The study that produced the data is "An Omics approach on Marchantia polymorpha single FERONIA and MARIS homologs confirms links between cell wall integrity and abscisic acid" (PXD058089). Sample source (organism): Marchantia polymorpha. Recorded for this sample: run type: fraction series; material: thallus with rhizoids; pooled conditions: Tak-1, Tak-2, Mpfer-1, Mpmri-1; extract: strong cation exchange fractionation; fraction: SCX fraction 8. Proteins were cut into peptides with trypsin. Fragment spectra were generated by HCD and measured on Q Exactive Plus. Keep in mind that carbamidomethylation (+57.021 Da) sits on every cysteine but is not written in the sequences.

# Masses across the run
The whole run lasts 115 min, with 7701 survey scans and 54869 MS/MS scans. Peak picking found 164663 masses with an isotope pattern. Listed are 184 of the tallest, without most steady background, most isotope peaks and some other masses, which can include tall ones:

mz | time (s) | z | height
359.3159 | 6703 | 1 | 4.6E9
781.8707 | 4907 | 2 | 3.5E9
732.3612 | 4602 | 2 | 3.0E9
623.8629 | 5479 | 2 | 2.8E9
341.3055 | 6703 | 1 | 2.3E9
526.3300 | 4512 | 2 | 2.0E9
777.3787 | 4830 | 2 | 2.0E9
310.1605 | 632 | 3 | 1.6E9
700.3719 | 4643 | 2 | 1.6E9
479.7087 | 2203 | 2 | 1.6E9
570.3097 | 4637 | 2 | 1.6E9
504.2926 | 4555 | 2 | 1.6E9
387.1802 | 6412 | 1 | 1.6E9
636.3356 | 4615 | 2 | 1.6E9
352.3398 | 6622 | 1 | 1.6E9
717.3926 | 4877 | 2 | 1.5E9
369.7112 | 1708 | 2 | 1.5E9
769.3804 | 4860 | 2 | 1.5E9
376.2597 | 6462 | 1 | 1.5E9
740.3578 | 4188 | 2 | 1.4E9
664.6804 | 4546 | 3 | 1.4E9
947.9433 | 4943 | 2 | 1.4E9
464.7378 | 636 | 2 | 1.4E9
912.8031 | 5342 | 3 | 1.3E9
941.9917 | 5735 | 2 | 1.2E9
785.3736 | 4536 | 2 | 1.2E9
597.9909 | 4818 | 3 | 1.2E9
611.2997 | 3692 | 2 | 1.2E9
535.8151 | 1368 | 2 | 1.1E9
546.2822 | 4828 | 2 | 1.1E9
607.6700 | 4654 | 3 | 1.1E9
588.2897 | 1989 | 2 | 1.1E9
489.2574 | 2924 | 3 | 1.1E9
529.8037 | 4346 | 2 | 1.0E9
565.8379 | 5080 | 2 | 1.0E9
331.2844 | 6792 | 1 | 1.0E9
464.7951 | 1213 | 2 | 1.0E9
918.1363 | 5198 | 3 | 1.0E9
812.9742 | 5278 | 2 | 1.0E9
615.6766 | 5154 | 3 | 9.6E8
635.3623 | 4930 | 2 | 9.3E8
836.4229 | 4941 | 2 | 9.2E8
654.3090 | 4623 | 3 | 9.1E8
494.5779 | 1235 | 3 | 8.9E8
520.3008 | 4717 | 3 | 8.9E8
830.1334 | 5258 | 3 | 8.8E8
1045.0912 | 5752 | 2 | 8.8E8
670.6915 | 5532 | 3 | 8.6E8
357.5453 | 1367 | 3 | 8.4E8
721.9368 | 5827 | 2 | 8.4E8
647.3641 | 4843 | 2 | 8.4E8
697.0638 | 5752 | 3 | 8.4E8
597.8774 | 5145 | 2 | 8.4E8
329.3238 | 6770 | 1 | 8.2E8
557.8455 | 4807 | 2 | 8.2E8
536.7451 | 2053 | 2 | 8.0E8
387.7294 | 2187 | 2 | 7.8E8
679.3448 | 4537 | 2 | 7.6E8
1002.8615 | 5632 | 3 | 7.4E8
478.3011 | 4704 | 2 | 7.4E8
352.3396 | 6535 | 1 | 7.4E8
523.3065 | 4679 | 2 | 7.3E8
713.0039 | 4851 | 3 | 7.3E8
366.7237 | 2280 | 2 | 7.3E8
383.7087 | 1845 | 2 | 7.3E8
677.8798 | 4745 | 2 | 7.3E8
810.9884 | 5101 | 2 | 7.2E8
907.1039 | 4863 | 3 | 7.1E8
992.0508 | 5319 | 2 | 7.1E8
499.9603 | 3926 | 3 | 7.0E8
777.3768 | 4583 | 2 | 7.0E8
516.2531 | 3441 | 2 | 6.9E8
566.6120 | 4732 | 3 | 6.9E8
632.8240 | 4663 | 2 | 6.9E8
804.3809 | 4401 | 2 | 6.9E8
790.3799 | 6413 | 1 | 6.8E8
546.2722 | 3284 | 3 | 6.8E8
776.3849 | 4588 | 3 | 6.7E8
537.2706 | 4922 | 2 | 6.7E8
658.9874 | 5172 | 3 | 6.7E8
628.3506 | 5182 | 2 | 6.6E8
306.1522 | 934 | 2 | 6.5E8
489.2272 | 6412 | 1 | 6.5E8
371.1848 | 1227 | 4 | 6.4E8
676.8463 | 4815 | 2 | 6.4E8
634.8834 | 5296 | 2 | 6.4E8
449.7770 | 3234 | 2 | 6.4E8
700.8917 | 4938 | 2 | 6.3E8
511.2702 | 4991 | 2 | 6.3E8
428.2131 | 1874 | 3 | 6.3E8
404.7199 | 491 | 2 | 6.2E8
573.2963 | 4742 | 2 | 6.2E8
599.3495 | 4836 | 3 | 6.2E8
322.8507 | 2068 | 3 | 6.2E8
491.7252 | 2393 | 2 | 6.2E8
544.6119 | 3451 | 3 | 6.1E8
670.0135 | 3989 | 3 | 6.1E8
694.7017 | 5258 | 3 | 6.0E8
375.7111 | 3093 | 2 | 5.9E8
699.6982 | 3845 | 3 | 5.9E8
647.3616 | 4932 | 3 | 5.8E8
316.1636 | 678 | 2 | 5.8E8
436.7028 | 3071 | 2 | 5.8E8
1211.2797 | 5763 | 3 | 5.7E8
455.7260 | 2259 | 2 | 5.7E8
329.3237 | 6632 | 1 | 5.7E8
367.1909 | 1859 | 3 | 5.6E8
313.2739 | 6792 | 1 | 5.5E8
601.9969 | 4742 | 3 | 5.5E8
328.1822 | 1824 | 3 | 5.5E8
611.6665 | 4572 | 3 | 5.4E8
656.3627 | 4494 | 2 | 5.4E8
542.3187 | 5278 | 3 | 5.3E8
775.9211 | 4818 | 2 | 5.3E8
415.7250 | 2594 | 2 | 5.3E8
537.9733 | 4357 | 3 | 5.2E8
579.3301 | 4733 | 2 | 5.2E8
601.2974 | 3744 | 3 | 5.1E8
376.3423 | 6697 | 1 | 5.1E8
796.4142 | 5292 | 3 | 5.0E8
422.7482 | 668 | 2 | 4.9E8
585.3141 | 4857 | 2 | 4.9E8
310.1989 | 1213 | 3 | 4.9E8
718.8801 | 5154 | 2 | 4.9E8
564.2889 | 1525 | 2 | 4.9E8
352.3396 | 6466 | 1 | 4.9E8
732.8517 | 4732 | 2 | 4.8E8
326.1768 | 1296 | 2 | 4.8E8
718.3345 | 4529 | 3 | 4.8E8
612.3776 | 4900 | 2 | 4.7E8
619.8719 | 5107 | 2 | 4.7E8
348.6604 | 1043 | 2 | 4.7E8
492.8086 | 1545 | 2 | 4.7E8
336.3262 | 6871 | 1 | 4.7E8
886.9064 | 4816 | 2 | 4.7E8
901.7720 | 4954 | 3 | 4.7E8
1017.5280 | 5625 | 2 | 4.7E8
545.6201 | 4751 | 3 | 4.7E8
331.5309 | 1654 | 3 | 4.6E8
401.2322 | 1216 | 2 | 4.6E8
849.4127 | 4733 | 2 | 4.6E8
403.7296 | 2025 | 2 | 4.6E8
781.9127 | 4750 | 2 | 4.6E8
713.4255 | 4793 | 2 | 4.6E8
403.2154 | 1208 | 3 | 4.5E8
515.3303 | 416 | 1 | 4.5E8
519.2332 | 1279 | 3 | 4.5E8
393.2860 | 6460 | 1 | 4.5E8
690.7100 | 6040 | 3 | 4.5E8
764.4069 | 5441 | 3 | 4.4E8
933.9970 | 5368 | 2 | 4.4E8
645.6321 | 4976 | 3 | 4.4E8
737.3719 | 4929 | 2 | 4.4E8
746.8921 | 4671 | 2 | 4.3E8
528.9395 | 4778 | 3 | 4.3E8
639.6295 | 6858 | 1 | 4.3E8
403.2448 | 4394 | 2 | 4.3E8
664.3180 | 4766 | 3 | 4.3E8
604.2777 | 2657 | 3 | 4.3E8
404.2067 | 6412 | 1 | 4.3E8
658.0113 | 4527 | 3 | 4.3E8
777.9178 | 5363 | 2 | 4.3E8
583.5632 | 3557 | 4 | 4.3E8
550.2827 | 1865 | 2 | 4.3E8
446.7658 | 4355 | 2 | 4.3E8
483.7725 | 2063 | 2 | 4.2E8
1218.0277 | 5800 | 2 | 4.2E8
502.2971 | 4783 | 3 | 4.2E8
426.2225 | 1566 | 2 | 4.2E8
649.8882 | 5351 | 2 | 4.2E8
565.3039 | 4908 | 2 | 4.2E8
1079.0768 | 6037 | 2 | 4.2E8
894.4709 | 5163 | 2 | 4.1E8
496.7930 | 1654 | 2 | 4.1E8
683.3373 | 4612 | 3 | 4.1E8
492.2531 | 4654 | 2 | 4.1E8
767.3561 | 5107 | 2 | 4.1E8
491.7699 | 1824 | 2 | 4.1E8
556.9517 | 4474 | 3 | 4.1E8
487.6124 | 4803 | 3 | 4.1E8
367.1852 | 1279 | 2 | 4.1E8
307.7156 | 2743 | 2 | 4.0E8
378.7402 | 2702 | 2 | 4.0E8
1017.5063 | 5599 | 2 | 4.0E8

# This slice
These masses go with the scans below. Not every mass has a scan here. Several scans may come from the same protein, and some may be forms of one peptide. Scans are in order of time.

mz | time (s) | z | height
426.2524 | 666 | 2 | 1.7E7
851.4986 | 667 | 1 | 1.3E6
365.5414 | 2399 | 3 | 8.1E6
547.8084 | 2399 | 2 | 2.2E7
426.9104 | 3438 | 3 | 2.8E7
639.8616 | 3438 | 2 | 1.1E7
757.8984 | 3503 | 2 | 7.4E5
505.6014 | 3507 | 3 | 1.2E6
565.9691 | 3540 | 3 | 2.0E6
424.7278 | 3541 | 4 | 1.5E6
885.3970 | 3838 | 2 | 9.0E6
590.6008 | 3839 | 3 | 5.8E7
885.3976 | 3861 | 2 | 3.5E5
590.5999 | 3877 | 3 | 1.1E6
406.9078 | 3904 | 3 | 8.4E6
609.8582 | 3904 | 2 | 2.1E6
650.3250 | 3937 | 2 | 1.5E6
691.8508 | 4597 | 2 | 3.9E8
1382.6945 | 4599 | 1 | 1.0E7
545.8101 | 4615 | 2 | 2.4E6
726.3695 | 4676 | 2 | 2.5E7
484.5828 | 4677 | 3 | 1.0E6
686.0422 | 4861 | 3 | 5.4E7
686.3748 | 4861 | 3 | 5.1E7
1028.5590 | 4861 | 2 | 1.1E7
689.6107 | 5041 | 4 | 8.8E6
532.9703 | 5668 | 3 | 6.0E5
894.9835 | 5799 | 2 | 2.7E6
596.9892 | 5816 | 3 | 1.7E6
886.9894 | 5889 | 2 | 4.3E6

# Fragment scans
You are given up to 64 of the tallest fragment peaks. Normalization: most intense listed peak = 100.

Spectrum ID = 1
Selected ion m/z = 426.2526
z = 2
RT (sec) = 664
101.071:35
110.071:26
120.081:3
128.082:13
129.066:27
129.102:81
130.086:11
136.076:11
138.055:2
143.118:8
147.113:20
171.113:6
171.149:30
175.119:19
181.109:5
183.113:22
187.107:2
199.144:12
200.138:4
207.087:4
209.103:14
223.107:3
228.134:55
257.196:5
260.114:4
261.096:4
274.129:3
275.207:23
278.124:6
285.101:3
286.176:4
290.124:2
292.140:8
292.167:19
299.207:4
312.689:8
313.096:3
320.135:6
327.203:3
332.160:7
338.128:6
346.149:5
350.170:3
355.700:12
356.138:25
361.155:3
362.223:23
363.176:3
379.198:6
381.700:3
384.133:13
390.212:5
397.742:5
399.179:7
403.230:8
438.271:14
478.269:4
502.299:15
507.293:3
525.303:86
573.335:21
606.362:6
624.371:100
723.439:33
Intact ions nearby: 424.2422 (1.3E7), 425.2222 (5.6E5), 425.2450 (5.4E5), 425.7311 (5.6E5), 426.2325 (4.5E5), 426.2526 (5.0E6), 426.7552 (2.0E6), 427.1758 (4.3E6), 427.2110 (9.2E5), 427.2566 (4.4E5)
Matched peaks: 101.071 is a2, 129.066 is b2, 129.102 is y1-H2O, 130.086 is y1-NH3, 136.076 is Imm-Y, 143.118 is int AV-CO, 147.113 is y1, 171.113 is int AV, 171.149 is int VV-CO, 187.107 is int VS, 199.144 is int VV, 200.138 is a3, 228.134 is b3, 257.196 is y2-H2O, 275.207 is y2, 286.176 is int VVS, 292.167 is int YK, 299.207 is a4, 312.689 is y5^2, 327.203 is b4, 332.160 is int VSY-H2O, 350.170 is int VSY, 362.223 is y6^2, 379.198 is int SYK, 397.742 is y7^2, 438.271 is y3, 478.269 is int VSYK, 507.293 is y4-H2O, 525.303 is y4, 606.362 is y5-H2O, 624.371 is y5, 723.439 is y6
Call: GAVVSYKK [confident, 99%]
Protein: Maintenance of Photosystem II under High light 2 C-terminal domain-containing protein (AXG93_2528s2120, A0A176WPT9)

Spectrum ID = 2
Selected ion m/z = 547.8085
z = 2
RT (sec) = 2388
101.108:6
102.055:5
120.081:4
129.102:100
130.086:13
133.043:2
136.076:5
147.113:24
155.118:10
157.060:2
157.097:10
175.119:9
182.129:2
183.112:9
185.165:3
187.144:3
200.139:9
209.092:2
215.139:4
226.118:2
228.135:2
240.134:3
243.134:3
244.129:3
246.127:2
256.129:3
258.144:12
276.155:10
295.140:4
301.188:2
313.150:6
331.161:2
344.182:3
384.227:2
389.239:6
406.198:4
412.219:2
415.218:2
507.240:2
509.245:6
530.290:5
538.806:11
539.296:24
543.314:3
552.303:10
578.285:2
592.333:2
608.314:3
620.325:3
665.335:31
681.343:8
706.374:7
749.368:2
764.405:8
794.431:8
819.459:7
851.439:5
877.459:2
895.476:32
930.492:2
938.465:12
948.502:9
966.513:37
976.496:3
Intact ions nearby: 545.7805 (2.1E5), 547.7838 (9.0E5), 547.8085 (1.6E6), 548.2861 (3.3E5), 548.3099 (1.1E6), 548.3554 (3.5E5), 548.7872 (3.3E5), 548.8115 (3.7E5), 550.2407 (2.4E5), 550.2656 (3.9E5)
Matched peaks: 101.108 is a1, 102.055 is Imm-E, 129.102 is y1-H2O, 130.086 is y1-NH3, 136.076 is Imm-Y, 147.113 is y1, 182.129 is b2-H2O, 183.112 is b2-NH3, 187.144 is int TL-CO, 200.139 is b2, 215.139 is int TL, 243.134 is int LE, 258.144 is y2-H2O, 276.155 is y2, 301.188 is b3, 344.182 is int TLE, 389.239 is y3, 406.198 is int LEY, 415.218 is int ATLE, 538.806 is precursor-H2O^2, 539.296 is precursor-NH3^2, 543.314 is b5, 552.303 is y4, 681.343 is y5, 706.374 is b6, 794.431 is y6, 819.459 is b7, 877.459 is y7-H2O, 895.476 is y7, 930.492 is b8-H2O, 948.502 is b8, 966.513 is y8
Call: KATLEYLEK [confident, 99%]
Protein: T-complex protein 1 subunit zeta (AXG93_777s1070, A0A176VNV5)

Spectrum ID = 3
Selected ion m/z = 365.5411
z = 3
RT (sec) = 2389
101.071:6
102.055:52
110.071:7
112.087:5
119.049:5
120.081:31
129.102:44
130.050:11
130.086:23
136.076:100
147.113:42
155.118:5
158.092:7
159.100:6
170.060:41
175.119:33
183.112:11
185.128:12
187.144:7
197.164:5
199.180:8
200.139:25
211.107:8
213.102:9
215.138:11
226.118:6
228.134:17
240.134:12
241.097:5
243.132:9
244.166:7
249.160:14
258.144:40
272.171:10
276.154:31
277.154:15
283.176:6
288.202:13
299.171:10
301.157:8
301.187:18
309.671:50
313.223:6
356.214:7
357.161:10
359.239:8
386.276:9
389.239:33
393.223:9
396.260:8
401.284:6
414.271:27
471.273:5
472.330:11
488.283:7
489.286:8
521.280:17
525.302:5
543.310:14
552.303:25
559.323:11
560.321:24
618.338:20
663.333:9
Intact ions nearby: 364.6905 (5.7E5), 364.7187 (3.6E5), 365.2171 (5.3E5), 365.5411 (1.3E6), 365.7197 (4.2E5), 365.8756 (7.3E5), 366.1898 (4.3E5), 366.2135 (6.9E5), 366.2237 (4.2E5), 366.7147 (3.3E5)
Same neutral mass as scan 2, in a different charge state and at about the same time. The peaks in common include scan 2's b2, b3, b5, y1, y2, y3 and y4.
Matched peaks: 102.055 is Imm-E, 129.102 is y1-H2O, 130.086 is y1-NH3, 136.076 is Imm-Y, 147.113 is y1, 183.112 is b2-NH3, 200.139 is b2, 258.144 is y2-H2O, 276.154 is y2, 283.176 is b3-H2O, 301.187 is b3, 386.276 is a4, 389.239 is y3, 396.260 is b4-H2O, 414.271 is b4, 525.302 is b5-H2O, 543.310 is b5, 552.303 is y4, 663.333 is y5-H2O
Call: KATLEYLEK [confident, 99%]
Protein: T-complex protein 1 subunit zeta (AXG93_777s1070, A0A176VNV5)

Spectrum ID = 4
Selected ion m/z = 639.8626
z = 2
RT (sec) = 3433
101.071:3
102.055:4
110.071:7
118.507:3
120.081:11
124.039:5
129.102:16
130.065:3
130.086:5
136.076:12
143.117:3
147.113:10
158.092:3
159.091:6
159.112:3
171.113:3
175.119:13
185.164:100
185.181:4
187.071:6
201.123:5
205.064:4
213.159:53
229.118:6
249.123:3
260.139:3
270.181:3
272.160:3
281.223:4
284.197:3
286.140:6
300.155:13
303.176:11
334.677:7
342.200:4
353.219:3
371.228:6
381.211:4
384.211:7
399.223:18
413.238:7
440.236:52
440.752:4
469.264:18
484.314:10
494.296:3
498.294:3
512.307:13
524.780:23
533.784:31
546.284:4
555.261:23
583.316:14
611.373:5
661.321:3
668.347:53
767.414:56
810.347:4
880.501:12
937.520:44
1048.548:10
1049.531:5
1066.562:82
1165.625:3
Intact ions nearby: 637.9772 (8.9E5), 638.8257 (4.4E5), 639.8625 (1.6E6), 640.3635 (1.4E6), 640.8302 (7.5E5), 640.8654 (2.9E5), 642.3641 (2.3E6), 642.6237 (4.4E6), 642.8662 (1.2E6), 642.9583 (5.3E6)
Matched peaks: 102.055 is Imm-E, 110.071 is Imm-H, 143.117 is int GL-CO, 158.092 is y1-NH3, 171.113 is int GL, 175.119 is y1, 185.164 is a2, 187.071 is int EG, 201.123 is int VE-CO, 213.159 is b2, 229.118 is int VE, 270.181 is int GLV, 286.140 is int VEG, 300.155 is int EGL, 303.176 is y3, 334.677 is y6^2, 342.200 is b3, 371.228 is a4, 381.211 is b4-H2O, 384.211 is y7^2, 399.223 is b4, 440.236 is y4, 440.752 is y8^2, 469.264 is y9^2, 484.314 is a5, 494.296 is b5-H2O, 512.307 is b5, 524.780 is y10-H2O^2, 533.784 is y10^2, 555.261 is y5, 583.316 is y11^2, 611.373 is b6, 668.347 is y6, 767.414 is y7, 880.501 is y8, 937.520 is y9, 1048.548 is y10-H2O, 1049.531 is y10-NH3, 1066.562 is y10, 1165.625 is y11
Call: LVEGLVLDHGAR [confident, 99%]
Protein: T-complex protein 1 subunit zeta (AXG93_777s1070, A0A176VNV5)

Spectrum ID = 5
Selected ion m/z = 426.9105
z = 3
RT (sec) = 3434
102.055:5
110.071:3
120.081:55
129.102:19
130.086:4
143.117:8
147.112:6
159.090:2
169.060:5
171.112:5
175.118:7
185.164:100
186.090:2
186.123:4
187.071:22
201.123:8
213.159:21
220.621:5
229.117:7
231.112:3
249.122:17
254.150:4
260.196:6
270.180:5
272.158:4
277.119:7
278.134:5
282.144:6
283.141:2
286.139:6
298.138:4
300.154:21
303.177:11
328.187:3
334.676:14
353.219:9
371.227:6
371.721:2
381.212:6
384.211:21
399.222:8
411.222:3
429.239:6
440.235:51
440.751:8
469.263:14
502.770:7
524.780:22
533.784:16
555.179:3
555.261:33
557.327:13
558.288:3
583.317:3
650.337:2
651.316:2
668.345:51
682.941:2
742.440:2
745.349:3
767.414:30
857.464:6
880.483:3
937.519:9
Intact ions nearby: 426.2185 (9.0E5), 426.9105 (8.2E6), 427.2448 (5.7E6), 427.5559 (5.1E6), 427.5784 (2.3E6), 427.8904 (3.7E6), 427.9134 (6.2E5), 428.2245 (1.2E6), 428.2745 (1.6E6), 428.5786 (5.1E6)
Same neutral mass as scan 4, in a different charge state and at about the same time. Recurring here: that scan's y6^2, y7, y7^2, y8^2, y9, y9^2, y10^2 and y11^2.
Matched peaks: 102.055 is Imm-E, 110.071 is Imm-H, 143.117 is int GL-CO, 169.060 is int EG-H2O, 171.112 is int GL, 175.118 is y1, 185.164 is a2, 187.071 is int EG, 201.123 is int VE-CO, 213.159 is b2, 220.621 is y4^2, 229.117 is int VE, 270.180 is int GLV, 278.134 is y5^2, 282.144 is int EGL-H2O, 286.139 is int VEG, 300.154 is int EGL, 303.177 is y3, 328.187 is int VLD, 334.676 is y6^2, 371.227 is a4, 381.212 is b4-H2O, 384.211 is y7^2, 399.222 is b4, 440.235 is y4, 440.751 is y8^2, 469.263 is y9^2, 524.780 is y10-H2O^2, 533.784 is y10^2, 555.261 is y5, 583.317 is y11^2, 650.337 is y6-H2O, 651.316 is y6-NH3, 668.345 is y6, 767.414 is y7, 937.519 is y9
Call: LVEGLVLDHGAR [confident, 99%]
Protein: T-complex protein 1 subunit zeta (AXG93_777s1070, A0A176VNV5)

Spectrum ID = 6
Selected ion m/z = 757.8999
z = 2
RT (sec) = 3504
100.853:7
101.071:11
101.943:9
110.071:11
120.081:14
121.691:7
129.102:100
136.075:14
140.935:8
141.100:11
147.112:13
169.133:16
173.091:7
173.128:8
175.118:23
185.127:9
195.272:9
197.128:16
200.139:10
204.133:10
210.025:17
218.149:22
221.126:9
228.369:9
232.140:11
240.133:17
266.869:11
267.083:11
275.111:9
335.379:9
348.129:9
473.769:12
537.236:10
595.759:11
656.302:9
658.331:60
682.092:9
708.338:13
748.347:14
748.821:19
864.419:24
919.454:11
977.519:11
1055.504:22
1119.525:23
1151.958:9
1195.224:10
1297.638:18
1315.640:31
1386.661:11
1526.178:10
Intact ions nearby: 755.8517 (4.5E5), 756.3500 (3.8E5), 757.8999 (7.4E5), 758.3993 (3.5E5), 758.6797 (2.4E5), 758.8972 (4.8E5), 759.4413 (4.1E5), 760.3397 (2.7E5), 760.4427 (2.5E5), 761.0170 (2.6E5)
Matched peaks: 200.139 is b2, 218.149 is y2, 656.302 is int PVAECV, 658.331 is y12^2, 919.454 is y8, 1055.504 is b10, 1119.525 is y10, 1297.638 is b12, 1315.640 is y12, 1386.661 is y13
Call: KAPVAECVEAIEKA [probable, 90%]
Protein: Uncharacterized protein (AXG93_3415s1180, A0A176WE90)

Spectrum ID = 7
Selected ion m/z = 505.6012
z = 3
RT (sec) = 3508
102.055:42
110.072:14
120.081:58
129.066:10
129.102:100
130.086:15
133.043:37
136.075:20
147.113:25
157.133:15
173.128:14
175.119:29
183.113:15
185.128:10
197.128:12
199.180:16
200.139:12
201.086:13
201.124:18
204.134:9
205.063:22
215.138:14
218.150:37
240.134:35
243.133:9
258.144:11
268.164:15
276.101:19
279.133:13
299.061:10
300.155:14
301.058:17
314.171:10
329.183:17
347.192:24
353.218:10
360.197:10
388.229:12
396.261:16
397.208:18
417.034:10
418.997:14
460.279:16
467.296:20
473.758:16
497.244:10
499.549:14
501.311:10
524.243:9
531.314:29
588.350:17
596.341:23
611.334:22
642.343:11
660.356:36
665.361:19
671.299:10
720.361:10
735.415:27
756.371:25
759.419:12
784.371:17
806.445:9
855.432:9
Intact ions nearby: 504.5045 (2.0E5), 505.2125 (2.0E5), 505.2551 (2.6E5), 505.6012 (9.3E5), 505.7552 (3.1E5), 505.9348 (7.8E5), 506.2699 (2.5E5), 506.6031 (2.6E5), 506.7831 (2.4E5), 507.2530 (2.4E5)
Matched peaks: 102.055 is Imm-E, 133.043 is Imm-C(cam), 183.113 is b2-NH3, 200.139 is b2, 201.124 is y2-NH3, 218.150 is y2, 268.164 is int APV, 300.155 is int VAE, 314.171 is int EAI, 329.183 is y3-H2O, 347.192 is y3, 396.261 is b4, 397.208 is int PVAE, 460.279 is y4, 467.296 is b5, 531.314 is y5, 596.341 is b6, 642.343 is y6-H2O, 660.356 is y6, 756.371 is b7, 759.419 is y7, 855.432 is b8
Call: KAPVAECVEAIEKA [confident, 99%]
Protein: Uncharacterized protein (AXG93_3415s1180, A0A176WE90)

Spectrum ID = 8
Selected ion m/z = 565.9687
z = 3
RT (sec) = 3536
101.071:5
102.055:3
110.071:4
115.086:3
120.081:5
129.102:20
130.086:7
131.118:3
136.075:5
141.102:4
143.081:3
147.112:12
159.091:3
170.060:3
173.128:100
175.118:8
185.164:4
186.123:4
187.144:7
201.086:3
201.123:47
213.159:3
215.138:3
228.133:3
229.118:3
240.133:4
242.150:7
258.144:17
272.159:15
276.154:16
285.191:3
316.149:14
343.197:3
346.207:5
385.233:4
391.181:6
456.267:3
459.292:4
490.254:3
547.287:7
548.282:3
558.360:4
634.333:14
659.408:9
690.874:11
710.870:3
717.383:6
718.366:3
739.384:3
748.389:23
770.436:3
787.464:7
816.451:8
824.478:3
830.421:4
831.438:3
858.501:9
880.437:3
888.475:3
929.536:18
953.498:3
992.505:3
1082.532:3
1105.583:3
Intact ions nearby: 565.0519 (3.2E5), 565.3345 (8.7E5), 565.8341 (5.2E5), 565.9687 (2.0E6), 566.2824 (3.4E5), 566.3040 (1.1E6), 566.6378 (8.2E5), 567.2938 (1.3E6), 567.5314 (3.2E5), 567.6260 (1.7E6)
Matched peaks: 102.055 is Imm-E, 110.071 is Imm-H, 129.102 is y1-H2O, 130.086 is y1-NH3, 147.112 is y1, 173.128 is a2, 185.164 is int LV-CO, 186.123 is int GK, 201.123 is b2, 213.159 is int LV, 228.133 is int NL, 229.118 is int LD, 258.144 is y2-H2O, 276.154 is y2, 316.149 is b3, 391.181 is y3, 490.254 is y4, 547.287 is b10^2, 634.333 is y11^2, 690.874 is y12^2, 710.870 is b13^2, 717.383 is y6, 739.384 is y13-H2O^2, 748.389 is y13^2, 816.451 is y7, 880.437 is b8, 953.498 is y8, 1082.532 is y9
Call: SLDLGKEHVNLVDEK [confident, 99%]
Protein: Uncharacterized protein (AXG93_3415s1180, A0A176WE90)

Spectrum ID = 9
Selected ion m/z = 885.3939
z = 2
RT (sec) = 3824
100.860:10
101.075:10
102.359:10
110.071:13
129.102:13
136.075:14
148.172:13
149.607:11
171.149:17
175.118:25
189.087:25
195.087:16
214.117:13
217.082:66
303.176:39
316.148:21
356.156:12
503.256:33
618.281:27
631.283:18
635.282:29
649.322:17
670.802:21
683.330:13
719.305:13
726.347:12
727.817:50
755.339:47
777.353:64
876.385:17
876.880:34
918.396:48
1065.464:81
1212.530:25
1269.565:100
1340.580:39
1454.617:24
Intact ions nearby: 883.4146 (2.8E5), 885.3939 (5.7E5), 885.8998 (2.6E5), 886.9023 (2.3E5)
Matched peaks: 110.071 is Imm-H, 136.075 is Imm-Y, 175.118 is y1, 189.087 is a2, 214.117 is int VN, 217.082 is b2, 303.176 is y2, 316.148 is b3, 503.256 is y4, 618.281 is y5, 635.282 is y10^2, 670.802 is y11^2, 719.305 is y12-NH3^2, 727.817 is y12^2, 755.339 is y6, 777.353 is y13^2, 876.385 is precursor-H2O^2, 876.880 is precursor-NH3^2, 918.396 is y7, 1065.464 is y8, 1212.530 is y9, 1269.565 is y10, 1340.580 is y11, 1454.617 is y12
Call: SEVNAGFFYHDAEQR [confident, 99%]
Protein: T-complex protein 1 subunit zeta (AXG93_777s1070, A0A176VNV5)

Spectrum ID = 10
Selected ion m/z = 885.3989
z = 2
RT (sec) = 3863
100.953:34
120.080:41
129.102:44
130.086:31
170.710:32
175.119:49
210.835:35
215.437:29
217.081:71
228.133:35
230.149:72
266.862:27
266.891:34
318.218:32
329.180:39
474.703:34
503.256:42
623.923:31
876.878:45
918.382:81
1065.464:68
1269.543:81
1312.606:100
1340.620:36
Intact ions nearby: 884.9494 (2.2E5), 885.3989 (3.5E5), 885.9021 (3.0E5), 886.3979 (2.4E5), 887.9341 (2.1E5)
The same precursor as scan 9. Shared peaks include scan 9's b2, y1, y4, y8 and y10.
Matched peaks: 120.080 is Imm-F, 175.119 is y1, 217.081 is b2, 503.256 is y4, 876.878 is precursor-NH3^2, 1065.464 is y8, 1269.543 is y10, 1340.620 is y11
Call: SEVNAGFFYHDAEQR [probable, 90%]
Protein: T-complex protein 1 subunit zeta (AXG93_777s1070, A0A176VNV5)

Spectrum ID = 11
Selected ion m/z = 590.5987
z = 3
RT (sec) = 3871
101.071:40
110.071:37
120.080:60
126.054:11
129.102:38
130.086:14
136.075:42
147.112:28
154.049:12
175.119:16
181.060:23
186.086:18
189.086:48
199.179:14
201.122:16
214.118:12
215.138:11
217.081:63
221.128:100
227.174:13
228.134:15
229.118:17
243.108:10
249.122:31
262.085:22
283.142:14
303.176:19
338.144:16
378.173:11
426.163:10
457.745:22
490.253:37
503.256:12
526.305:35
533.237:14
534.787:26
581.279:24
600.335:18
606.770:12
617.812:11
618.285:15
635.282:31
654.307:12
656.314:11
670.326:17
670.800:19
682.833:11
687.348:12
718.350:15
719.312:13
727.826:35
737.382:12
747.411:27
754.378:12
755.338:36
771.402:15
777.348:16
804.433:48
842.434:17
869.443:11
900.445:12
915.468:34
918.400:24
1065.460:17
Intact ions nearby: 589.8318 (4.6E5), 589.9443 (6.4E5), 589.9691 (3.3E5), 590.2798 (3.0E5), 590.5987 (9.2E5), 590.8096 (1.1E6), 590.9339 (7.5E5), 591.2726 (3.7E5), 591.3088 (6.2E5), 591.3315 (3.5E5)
Same neutral mass as scan 9, in a different charge state. Recurring here: scan 9's y5, y6, y7, y8, y10^2, y11^2, y12^2 and y13^2.
Matched peaks: 101.071 is Imm-Q, 110.071 is Imm-H, 120.080 is Imm-F, 136.075 is Imm-Y, 175.119 is y1, 189.086 is a2, 217.081 is b2, 243.108 is int NAG, 303.176 is y2, 378.173 is y6^2, 503.256 is y4, 533.237 is y8^2, 606.770 is y9^2, 618.285 is y5, 635.282 is y10^2, 670.800 is y11^2, 719.312 is y12-NH3^2, 727.826 is y12^2, 755.338 is y6, 777.348 is y13^2, 918.400 is y7, 1065.460 is y8
Call: SEVNAGFFYHDAEQR [confident, 99%]
Protein: T-complex protein 1 subunit zeta (AXG93_777s1070, A0A176VNV5)

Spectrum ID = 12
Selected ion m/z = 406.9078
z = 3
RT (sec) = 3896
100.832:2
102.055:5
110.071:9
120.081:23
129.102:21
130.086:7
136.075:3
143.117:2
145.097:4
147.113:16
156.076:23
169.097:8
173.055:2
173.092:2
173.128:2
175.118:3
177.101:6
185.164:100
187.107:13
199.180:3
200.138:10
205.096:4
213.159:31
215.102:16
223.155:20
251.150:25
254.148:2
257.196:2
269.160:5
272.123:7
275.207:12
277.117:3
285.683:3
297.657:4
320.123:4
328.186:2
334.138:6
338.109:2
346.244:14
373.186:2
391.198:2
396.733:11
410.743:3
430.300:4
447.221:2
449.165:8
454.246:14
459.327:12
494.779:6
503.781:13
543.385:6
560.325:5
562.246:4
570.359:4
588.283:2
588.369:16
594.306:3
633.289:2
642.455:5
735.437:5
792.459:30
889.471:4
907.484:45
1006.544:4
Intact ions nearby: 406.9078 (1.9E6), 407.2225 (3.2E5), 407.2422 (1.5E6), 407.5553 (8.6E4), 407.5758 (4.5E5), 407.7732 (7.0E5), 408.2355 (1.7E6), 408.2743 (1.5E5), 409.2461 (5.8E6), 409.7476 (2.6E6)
Matched peaks: 102.055 is Imm-E, 120.081 is Imm-F, 129.102 is y1-H2O, 130.086 is y1-NH3, 147.113 is y1, 173.055 is int DG, 177.101 is int GF-CO, 185.164 is a2, 187.107 is int VD-CO, 200.138 is int AK, 205.096 is int GF, 213.159 is b2, 215.102 is int VD, 257.196 is y2-H2O, 272.123 is int VDG, 275.207 is y2, 277.117 is int FE, 285.683 is y5-H2O^2, 320.123 is int DGF, 328.186 is int LVD, 334.138 is int GFE, 346.244 is y3, 396.733 is y7^2, 447.221 is int GFEI, 449.165 is int DGFE, 454.246 is y8^2, 459.327 is y4, 494.779 is y9-H2O^2, 503.781 is y9^2, 560.325 is y10^2, 570.359 is y5-H2O, 588.369 is y5, 735.437 is y6, 792.459 is y7, 889.471 is y8-H2O, 907.484 is y8, 1006.544 is y9
Call: VLVDGFEIAKK [confident, 99%]
Protein: T-complex protein 1 subunit zeta (AXG93_777s1070, A0A176VNV5)

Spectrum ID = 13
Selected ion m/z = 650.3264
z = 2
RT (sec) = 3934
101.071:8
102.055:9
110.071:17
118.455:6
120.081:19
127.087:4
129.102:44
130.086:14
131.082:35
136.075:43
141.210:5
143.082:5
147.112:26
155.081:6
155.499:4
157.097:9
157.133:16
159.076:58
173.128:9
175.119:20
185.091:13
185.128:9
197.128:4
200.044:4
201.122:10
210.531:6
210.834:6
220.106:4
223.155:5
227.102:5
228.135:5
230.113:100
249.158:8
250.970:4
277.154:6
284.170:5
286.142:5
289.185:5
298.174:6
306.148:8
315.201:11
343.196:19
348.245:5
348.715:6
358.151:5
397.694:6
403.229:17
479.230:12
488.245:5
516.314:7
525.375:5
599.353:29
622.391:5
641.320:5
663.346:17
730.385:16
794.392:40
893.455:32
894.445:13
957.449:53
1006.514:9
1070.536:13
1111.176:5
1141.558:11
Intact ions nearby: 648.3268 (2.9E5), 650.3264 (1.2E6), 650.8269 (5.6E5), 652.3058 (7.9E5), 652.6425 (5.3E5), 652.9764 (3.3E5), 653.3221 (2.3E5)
Matched peaks: 129.102 is y1-H2O, 130.086 is y1-NH3, 131.082 is a2, 136.075 is Imm-Y, 143.082 is int AA, 147.112 is y1, 157.133 is int AL-CO, 159.076 is b2, 185.128 is int AL, 201.122 is y2-NH3, 228.135 is int IN, 230.113 is b3, 249.158 is int LY-CO, 277.154 is int LY, 289.185 is y3, 315.201 is a4, 343.196 is b4, 397.694 is y7^2, 403.229 is y4, 479.230 is y8^2, 488.245 is b5-H2O, 516.314 is y5, 599.353 is y6-CH4SO, 641.320 is precursor-H2O^2, 663.346 is y6, 730.385 is y7-CH4SO, 794.392 is y7, 893.455 is y8-CH4SO, 957.449 is y8, 1070.536 is y9, 1141.558 is y10
Call: SAALYMM(ox)INAAK [probable, 95%]
Protein: T-complex protein 1 subunit zeta (AXG93_777s1070, A0A176VNV5)

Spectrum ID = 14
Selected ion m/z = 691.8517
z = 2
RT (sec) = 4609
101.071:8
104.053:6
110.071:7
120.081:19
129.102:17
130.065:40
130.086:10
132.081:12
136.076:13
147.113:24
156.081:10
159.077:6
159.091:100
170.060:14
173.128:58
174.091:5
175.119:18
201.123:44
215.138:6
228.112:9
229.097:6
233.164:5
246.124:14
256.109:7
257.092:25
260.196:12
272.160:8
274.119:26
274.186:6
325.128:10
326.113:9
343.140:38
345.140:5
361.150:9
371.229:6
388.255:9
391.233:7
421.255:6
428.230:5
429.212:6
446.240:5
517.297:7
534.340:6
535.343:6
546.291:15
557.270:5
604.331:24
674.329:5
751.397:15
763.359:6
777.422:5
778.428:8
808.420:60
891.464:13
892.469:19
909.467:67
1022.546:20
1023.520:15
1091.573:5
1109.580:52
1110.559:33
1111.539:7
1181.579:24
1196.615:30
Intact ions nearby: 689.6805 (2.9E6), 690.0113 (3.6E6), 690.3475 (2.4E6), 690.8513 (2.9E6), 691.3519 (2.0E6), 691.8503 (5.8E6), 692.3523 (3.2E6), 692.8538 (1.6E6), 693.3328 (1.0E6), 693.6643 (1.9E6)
Matched peaks: 101.071 is Imm-Q, 120.081 is Imm-F, 129.102 is y1-H2O, 130.086 is y1-NH3, 147.113 is y1, 159.077 is int TG, 159.091 is Imm-W, 173.128 is int SL-CO, 201.123 is int SL, 215.138 is int LT, 246.124 is a2, 256.109 is b2-H2O, 260.196 is y2, 272.160 is int LTG, 274.119 is b2, 343.140 is b3-H2O, 345.140 is int SEQ, 361.150 is b3, 371.229 is y3-NH3, 388.255 is y3, 517.297 is y4, 546.291 is y10-H2O^2, 557.270 is b5-H2O, 604.331 is y5, 751.397 is y6, 808.420 is y7, 891.464 is y8-H2O, 909.467 is y8, 1022.546 is y9, 1091.573 is y10-H2O, 1109.580 is y10, 1196.615 is y11
Call: WSSLTGFSEQIK [confident, 99%]
Protein: Maintenance of Photosystem II under High light 2 C-terminal domain-containing protein (AXG93_2528s2120, A0A176WPT9)

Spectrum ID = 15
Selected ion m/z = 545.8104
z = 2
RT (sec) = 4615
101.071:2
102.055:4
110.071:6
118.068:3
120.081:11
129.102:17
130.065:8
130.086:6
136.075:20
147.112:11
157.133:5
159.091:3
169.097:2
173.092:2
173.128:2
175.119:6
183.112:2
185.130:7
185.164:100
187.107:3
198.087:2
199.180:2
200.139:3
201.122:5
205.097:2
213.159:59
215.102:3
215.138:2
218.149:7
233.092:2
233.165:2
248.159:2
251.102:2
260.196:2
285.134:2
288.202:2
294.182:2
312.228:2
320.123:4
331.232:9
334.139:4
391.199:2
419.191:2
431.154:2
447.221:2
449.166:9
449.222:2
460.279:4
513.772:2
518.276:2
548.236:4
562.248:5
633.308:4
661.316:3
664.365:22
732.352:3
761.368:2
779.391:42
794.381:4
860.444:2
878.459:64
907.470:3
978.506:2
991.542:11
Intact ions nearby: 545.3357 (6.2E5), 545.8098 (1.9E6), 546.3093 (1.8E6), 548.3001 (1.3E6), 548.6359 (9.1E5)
Against scan 12, the neutral mass is about 128.10 Da lighter. The peaks in common include scan 12's b2 and y1. Shifted by that mass: scan 12's y3 to 218.149 (y2 here), y4 to 331.232 (y3 here), y5 to 460.279 (y4 here), y7 to 664.365 (y6 here), y8 to 779.391 (y7 here).
Matched peaks: 102.055 is Imm-E, 120.081 is Imm-F, 129.102 is y1-H2O, 130.086 is y1-NH3, 147.112 is y1, 157.133 is int IA-CO, 185.130 is int IA, 185.164 is a2, 187.107 is int VD-CO, 200.139 is y2-H2O, 201.122 is y2-NH3, 205.097 is int GF, 213.159 is b2, 215.102 is int VD, 218.149 is y2, 312.228 is b3, 320.123 is int DGF, 331.232 is y3, 334.139 is int GFE, 419.191 is int VDGF, 447.221 is int GFEI, 449.166 is int DGFE, 460.279 is y4, 664.365 is y6, 779.391 is y7, 860.444 is y8-H2O, 878.459 is y8, 991.542 is y9
Call: VLVDGFEIAK [confident, 99%]
Protein: T-complex protein 1 subunit zeta (AXG93_777s1070, A0A176VNV5)

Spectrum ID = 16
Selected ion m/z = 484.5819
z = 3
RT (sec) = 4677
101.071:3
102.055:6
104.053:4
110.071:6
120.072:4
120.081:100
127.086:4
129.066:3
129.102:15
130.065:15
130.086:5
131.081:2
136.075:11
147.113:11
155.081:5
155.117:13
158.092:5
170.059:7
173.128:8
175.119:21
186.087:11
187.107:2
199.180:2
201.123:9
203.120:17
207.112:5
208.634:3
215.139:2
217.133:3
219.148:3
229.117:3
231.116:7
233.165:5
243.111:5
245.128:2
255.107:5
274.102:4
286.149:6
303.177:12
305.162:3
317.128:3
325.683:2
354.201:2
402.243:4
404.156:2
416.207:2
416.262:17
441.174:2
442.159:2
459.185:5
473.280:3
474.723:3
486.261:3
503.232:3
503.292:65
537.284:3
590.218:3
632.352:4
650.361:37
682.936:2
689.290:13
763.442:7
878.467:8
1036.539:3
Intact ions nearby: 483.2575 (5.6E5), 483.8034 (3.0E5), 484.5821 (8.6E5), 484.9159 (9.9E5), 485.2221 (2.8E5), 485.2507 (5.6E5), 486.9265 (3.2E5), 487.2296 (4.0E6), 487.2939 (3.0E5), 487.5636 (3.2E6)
Matched peaks: 101.071 is Imm-Q, 104.053 is Imm-M, 120.081 is Imm-F, 158.092 is y1-NH3, 173.128 is int SL-CO, 175.119 is y1, 186.087 is int GQ, 201.123 is int SL, 203.120 is a2, 208.634 is y3^2, 229.117 is int DL, 231.116 is b2, 274.102 is int SAD, 286.149 is y2-NH3, 303.177 is y2, 317.128 is int MGQ, 325.683 is y5^2, 404.156 is int MGQS, 416.262 is y3, 486.261 is y4-NH3, 503.232 is b5, 503.292 is y4, 632.352 is y5-H2O, 650.361 is y5, 689.290 is b7, 763.442 is y6, 878.467 is y7, 1036.539 is y9
Call: VMGQSADLFSLQR [confident, 99%]
Protein: Uncharacterized protein (AXG93_3415s1180, A0A176WE90)

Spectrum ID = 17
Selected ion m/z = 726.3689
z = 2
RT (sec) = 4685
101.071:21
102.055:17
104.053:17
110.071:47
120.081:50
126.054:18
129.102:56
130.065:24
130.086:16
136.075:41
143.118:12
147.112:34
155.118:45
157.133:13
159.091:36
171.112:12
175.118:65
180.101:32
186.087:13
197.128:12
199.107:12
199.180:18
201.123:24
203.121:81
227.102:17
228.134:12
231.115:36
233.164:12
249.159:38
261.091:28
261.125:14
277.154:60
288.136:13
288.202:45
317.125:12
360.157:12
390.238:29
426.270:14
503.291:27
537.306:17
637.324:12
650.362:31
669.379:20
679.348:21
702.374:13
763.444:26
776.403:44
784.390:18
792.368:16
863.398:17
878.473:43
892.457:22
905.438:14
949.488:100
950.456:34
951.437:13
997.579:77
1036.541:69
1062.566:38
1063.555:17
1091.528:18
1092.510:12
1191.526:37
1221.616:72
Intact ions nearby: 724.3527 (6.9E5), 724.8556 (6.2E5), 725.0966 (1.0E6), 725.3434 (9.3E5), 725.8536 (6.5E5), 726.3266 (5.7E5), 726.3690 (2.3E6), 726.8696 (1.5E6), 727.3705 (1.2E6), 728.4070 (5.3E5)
Same neutral mass as scan 16, at another charge and at about the same time. Shared peaks include that scan's b2, y1, y4, y5, y6, y7 and y9.
Matched peaks: 101.071 is Imm-Q, 104.053 is Imm-M, 120.081 is Imm-F, 175.118 is y1, 203.121 is a2, 231.115 is b2, 288.136 is b3, 317.125 is int MGQ, 503.291 is y4, 650.362 is y5, 763.444 is y6, 878.473 is y7, 1036.541 is y9, 1221.616 is y11
Call: VMGQSADLFSLQR [confident, 99%]
Protein: Uncharacterized protein (AXG93_3415s1180, A0A176WE90)

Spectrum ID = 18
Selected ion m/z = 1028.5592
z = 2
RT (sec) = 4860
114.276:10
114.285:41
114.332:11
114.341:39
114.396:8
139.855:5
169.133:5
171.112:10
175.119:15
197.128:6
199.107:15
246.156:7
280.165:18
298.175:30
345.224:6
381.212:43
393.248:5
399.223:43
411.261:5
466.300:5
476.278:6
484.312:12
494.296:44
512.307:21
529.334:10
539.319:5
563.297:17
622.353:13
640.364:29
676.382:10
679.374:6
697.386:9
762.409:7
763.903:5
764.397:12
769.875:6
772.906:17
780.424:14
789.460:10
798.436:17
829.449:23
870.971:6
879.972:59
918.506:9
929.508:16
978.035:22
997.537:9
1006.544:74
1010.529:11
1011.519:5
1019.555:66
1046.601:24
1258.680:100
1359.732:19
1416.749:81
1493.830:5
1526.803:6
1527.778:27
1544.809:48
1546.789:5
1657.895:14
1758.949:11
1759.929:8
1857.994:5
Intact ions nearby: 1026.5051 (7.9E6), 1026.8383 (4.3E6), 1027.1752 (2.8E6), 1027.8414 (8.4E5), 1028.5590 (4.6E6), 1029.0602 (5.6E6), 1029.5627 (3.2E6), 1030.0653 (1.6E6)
Matched peaks: 169.133 is int PV-CO, 171.112 is a2, 175.119 is y1, 197.128 is int PV, 199.107 is b2, 246.156 is y2, 280.165 is b3-H2O, 298.175 is b3, 345.224 is y3, 381.212 is b4-H2O, 399.223 is b4, 411.261 is int PVTI, 484.312 is a5, 494.296 is b5-H2O, 512.307 is b5, 539.319 is int PVTIQ, 563.297 is y5, 622.353 is b6-H2O, 640.364 is b6, 676.382 is y6, 679.374 is b7-H2O, 697.386 is b7, 763.903 is y14-H2O^2, 764.397 is y14-NH3^2, 772.906 is y14^2, 780.424 is b8-H2O, 789.460 is y7, 798.436 is b8, 829.449 is y15^2, 870.971 is y16-H2O^2, 879.972 is y16^2, 918.506 is y8, 929.508 is y17^2, 978.035 is y18^2, 1019.555 is precursor-H2O^2, 1046.601 is y9, 1258.680 is y11, 1359.732 is y12, 1416.749 is y13, 1493.830 is b14, 1526.803 is y14-H2O, 1527.778 is y14-NH3, 1544.809 is y14, 1657.895 is y15, 1758.949 is y16, 1857.994 is y17
Call: TPVTIQGTPDKEIISMVAR [confident, 99%]
Protein: T-complex protein 1 subunit zeta (AXG93_777s1070, A0A176VNV5)

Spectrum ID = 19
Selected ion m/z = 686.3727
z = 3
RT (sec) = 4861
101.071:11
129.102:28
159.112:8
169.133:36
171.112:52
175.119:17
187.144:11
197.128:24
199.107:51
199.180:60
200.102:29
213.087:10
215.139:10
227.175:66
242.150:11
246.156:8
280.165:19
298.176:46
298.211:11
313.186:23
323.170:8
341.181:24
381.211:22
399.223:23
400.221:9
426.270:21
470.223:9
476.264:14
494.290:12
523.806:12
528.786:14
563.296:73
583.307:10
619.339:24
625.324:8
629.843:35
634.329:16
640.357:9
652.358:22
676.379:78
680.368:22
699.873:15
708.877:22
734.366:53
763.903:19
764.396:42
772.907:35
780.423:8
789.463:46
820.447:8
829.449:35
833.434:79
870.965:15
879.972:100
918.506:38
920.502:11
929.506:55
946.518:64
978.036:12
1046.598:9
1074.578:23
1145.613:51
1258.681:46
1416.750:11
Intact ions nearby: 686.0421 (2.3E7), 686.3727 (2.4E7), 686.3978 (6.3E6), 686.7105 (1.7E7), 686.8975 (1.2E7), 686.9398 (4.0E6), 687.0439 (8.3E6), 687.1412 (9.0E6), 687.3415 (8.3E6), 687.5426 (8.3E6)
Matched peaks: 101.071 is Imm-Q, 169.133 is int PV-CO, 171.112 is a2, 175.119 is y1, 187.144 is int TI-CO, 197.128 is int PV, 199.107 is b2, 199.180 is int II-CO, 213.087 is int PD, 215.139 is int TI, 227.175 is int II, 242.150 is int IQ, 246.156 is y2, 280.165 is b3-H2O, 298.176 is b3, 341.181 is int PDK, 381.211 is b4-H2O, 399.223 is b4, 400.221 is int TIQG, 470.223 is int PDKE, 476.264 is y4, 523.806 is y9^2, 563.296 is y5, 583.307 is int PDKEI, 625.324 is b12-H2O^2, 629.843 is y11^2, 634.329 is b12^2, 652.358 is y18^3, 676.379 is y6, 680.368 is y12^2, 699.873 is y13-H2O^2, 708.877 is y13^2, 763.903 is y14-H2O^2, 764.396 is y14-NH3^2, 772.907 is y14^2, 780.423 is b8-H2O, 789.463 is y7, 820.447 is y15-H2O^2, 829.449 is y15^2, 870.965 is y16-H2O^2, 879.972 is y16^2, 918.506 is y8, 920.502 is y17-H2O^2, 929.506 is y17^2, 978.036 is y18^2, 1046.598 is y9, 1258.681 is y11, 1416.750 is y13
Call: TPVTIQGTPDKEIISMVAR picked at isotope +1 [probable, 90%]
Protein: T-complex protein 1 subunit zeta (AXG93_777s1070, A0A176VNV5)

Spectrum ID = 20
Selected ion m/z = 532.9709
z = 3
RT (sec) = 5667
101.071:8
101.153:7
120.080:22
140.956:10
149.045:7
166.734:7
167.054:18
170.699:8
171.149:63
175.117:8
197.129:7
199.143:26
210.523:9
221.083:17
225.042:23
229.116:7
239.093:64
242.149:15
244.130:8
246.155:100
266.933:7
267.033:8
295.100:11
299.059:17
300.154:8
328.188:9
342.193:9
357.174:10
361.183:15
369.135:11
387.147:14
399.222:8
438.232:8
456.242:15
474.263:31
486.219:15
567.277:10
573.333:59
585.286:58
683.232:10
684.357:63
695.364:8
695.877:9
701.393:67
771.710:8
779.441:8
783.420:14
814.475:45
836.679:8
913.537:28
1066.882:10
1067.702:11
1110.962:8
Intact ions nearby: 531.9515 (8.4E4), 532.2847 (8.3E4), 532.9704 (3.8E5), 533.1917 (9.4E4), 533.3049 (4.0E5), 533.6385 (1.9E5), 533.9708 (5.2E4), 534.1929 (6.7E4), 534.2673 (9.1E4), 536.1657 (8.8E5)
Matched peaks: 101.071 is Imm-Q, 171.149 is a2, 175.117 is y1, 199.143 is b2, 229.116 is int VE, 242.149 is int IQ, 246.155 is y2, 300.154 is int VEA, 328.188 is b3, 342.193 is y6-H2O^2, 357.174 is int AADV, 361.183 is y3, 387.147 is int EAAD, 399.222 is b4, 456.242 is int QVLD, 474.263 is y4, 567.277 is b6-H2O, 573.333 is y5, 585.286 is b6, 684.357 is b7, 701.393 is y6, 783.420 is b8, 814.475 is y7, 913.537 is y8
Call: VVEAADVVIQVLDAR [confident, 99%]
Protein: CP-type G domain-containing protein (AXG93_4697s1010, A0A176VR49)

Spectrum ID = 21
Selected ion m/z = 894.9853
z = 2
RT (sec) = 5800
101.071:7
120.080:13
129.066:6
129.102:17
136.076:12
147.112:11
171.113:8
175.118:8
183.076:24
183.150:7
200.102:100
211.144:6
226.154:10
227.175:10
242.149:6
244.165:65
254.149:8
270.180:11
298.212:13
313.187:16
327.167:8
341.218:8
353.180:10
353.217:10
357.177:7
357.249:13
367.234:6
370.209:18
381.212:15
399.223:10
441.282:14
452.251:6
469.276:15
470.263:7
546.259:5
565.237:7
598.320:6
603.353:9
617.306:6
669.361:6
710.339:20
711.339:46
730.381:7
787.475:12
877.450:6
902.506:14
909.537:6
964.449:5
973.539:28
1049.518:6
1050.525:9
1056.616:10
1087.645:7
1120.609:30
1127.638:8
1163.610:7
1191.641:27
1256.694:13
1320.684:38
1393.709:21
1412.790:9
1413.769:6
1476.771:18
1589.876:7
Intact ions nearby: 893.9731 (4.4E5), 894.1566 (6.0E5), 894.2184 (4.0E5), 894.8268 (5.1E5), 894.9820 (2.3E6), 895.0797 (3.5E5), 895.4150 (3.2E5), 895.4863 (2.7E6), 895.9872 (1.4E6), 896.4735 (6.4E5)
Matched peaks: 101.071 is Imm-Q, 120.080 is Imm-F, 129.102 is y1-H2O, 147.112 is y1, 171.113 is int LG, 183.076 is b2-NH3, 183.150 is int IP-CO, 200.102 is b2, 211.144 is int IP, 226.154 is y2-H2O, 242.149 is int QL, 244.165 is y2, 270.180 is int LGV, 313.187 is b3, 353.180 is b4-NH3, 357.177 is int GVEA, 357.249 is y3, 370.209 is b4, 399.223 is int LGVE, 441.282 is a5, 452.251 is b5-NH3, 469.276 is b5, 598.320 is b6, 603.353 is y5, 669.361 is b7, 730.381 is y14-NH3^2, 787.475 is y7, 902.506 is y8, 909.537 is y9-CH4SO, 973.539 is y9, 1120.609 is y10, 1127.638 is y11-CH4SO, 1191.641 is y11, 1256.694 is y12-CH4SO, 1320.684 is y12, 1476.771 is y14, 1589.876 is y15
Call: AQLGVEAFADALM(ox)VIPK [confident, 99%]
Protein: T-complex protein 1 subunit zeta (AXG93_777s1070, A0A176VNV5)

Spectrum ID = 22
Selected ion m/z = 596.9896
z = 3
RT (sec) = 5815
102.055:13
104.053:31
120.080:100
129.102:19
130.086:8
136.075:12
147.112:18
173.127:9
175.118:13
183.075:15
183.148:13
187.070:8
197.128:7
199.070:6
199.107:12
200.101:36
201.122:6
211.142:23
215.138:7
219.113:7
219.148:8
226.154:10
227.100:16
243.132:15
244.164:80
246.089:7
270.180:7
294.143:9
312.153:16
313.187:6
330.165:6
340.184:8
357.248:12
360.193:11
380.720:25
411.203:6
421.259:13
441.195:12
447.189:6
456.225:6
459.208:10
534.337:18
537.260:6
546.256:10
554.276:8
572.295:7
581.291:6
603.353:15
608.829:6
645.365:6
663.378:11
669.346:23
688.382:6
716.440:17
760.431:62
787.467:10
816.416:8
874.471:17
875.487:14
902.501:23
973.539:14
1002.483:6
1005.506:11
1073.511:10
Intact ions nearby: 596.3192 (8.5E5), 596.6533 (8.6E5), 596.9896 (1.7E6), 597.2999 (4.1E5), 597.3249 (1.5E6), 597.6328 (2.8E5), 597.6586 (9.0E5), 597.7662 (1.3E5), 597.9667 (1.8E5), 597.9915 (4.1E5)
The same neutral mass as scan 21, at another charge and at about the same time. Recurring here: scan 21's b7, y1, y2, y3, y5, y7, y8 and y9.
Matched peaks: 102.055 is Imm-E, 104.053 is Imm-M, 120.080 is Imm-F, 129.102 is y1-H2O, 130.086 is y1-NH3, 147.112 is y1, 183.075 is b2-NH3, 183.148 is int IP-CO, 187.070 is int AD, 200.101 is b2, 211.142 is int IP, 219.113 is int AF, 226.154 is y2-H2O, 244.164 is y2, 270.180 is int LGV, 313.187 is b3, 357.248 is y3, 360.193 is int LM(ox)V, 447.189 is int DALM(ox), 581.291 is b6-NH3, 603.353 is y5, 669.346 is b7, 716.440 is y6, 787.467 is y7, 816.416 is b8, 902.501 is y8, 973.539 is y9, 1002.483 is b10, 1073.511 is b11
Call: AQLGVEAFADALM(ox)VIPK [confident, 99%]
Protein: T-complex protein 1 subunit zeta (AXG93_777s1070, A0A176VNV5)

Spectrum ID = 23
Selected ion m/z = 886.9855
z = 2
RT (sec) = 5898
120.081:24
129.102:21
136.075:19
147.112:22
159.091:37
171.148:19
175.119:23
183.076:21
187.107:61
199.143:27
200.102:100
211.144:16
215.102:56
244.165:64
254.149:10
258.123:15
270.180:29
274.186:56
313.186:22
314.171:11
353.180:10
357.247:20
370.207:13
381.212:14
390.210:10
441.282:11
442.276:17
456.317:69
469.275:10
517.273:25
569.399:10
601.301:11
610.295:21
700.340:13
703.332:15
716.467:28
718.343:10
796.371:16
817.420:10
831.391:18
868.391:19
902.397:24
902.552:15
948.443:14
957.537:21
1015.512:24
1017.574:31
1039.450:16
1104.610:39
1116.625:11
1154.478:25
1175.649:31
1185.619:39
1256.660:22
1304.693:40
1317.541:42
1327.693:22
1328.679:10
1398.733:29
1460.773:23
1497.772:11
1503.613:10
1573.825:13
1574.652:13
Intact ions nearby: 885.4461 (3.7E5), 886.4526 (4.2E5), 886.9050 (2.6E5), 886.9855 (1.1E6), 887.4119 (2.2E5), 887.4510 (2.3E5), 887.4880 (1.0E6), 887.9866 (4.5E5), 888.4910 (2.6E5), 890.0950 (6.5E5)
Compared with scan 22, the neutral mass is about 15.99 Da lighter. Shared peaks include scan 22's b2, b3, y1, y2 and y3. Moved by the same mass: that scan's y9 to 957.537.
Matched peaks: 120.081 is Imm-F, 129.102 is y1-H2O, 147.112 is y1, 183.076 is b2-NH3, 200.102 is b2, 244.165 is y2, 270.180 is int LGV, 313.186 is b3, 353.180 is b4-NH3, 357.247 is y3, 370.207 is b4, 441.282 is a5, 456.317 is y4, 469.275 is b5, 957.537 is y9, 1104.610 is y10, 1175.649 is y11, 1304.693 is y12, 1460.773 is y14
Call: AQLGVEAFADALMVIPK [confident, 98%]
Protein: T-complex protein 1 subunit zeta (AXG93_777s1070, A0A176VNV5)

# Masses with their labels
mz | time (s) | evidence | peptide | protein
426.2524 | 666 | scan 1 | GAVVSYKK | Maintenance of Photosystem II under High light 2 C-terminal domain-containing protein (A0A176WPT9)
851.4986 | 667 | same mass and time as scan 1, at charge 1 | GAVVSYKK | Maintenance of Photosystem II under High light 2 C-terminal domain-containing protein (A0A176WPT9)
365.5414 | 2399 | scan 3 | KATLEYLEK | T-complex protein 1 subunit zeta (A0A176VNV5)
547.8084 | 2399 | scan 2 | KATLEYLEK | T-complex protein 1 subunit zeta (A0A176VNV5)
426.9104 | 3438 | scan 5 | LVEGLVLDHGAR | T-complex protein 1 subunit zeta (A0A176VNV5)
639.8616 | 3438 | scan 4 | LVEGLVLDHGAR | T-complex protein 1 subunit zeta (A0A176VNV5)
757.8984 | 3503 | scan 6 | KAPVAECVEAIEKA | Uncharacterized protein (A0A176WE90)
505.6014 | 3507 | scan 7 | KAPVAECVEAIEKA | Uncharacterized protein (A0A176WE90)
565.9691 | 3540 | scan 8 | SLDLGKEHVNLVDEK | Uncharacterized protein (A0A176WE90)
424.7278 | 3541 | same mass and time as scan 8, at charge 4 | SLDLGKEHVNLVDEK | Uncharacterized protein (A0A176WE90)
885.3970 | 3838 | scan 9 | SEVNAGFFYHDAEQR | T-complex protein 1 subunit zeta (A0A176VNV5)
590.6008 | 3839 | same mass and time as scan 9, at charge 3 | SEVNAGFFYHDAEQR | T-complex protein 1 subunit zeta (A0A176VNV5)
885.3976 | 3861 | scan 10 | SEVNAGFFYHDAEQR | T-complex protein 1 subunit zeta (A0A176VNV5)
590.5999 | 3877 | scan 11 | SEVNAGFFYHDAEQR | T-complex protein 1 subunit zeta (A0A176VNV5)
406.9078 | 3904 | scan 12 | VLVDGFEIAKK | T-complex protein 1 subunit zeta (A0A176VNV5)
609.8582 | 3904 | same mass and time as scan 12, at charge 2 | VLVDGFEIAKK | T-complex protein 1 subunit zeta (A0A176VNV5)
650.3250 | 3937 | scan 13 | SAALYMM(ox)INAAK | T-complex protein 1 subunit zeta (A0A176VNV5)
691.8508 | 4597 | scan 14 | WSSLTGFSEQIK | Maintenance of Photosystem II under High light 2 C-terminal domain-containing protein (A0A176WPT9)
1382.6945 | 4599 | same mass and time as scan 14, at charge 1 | WSSLTGFSEQIK | Maintenance of Photosystem II under High light 2 C-terminal domain-containing protein (A0A176WPT9)
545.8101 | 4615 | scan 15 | VLVDGFEIAK | T-complex protein 1 subunit zeta (A0A176VNV5)
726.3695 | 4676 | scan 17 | VMGQSADLFSLQR | Uncharacterized protein (A0A176WE90)
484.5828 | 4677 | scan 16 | VMGQSADLFSLQR | Uncharacterized protein (A0A176WE90)
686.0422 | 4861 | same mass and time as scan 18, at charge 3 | TPVTIQGTPDKEIISMVAR | T-complex protein 1 subunit zeta (A0A176VNV5)
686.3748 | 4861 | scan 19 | TPVTIQGTPDKEIISMVAR picked at isotope +1 | T-complex protein 1 subunit zeta (A0A176VNV5)
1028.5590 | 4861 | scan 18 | TPVTIQGTPDKEIISMVAR | T-complex protein 1 subunit zeta (A0A176VNV5)
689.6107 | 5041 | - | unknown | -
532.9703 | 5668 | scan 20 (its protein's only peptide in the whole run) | VVEAADVVIQVLDAR | CP-type G domain-containing protein (A0A176VR49) (rests on one peptide)
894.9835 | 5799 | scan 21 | AQLGVEAFADALM(ox)VIPK | T-complex protein 1 subunit zeta (A0A176VNV5)
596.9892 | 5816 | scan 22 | AQLGVEAFADALM(ox)VIPK | T-complex protein 1 subunit zeta (A0A176VNV5)
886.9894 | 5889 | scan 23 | AQLGVEAFADALMVIPK | T-complex protein 1 subunit zeta (A0A176VNV5)

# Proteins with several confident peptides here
- Scans 1 and 14: 2 peptides of Maintenance of Photosystem II under High light 2 C-terminal domain-containing protein (AXG93_2528s2120, A0A176WPT9). These scans cover residues 104-111 and 204-215 of its 217 residues.
- Scans 2, 3, 4, 5, 9, 10, 11, 12, 13, 15, 18, 19, 21, 22 and 23: 8 peptides of T-complex protein 1 subunit zeta (AXG93_777s1070, A0A176VNV5). These scans cover residues 84-95, 185-203, 206-224, 277-288, 313-327 and 505-521 of its 603 residues.
- Scans 6, 7, 8, 16 and 17: 3 peptides of Uncharacterized protein (AXG93_3415s1180, A0A176WE90). These scans cover residues 226-240, 276-288 and 334-347 of its 347 residues.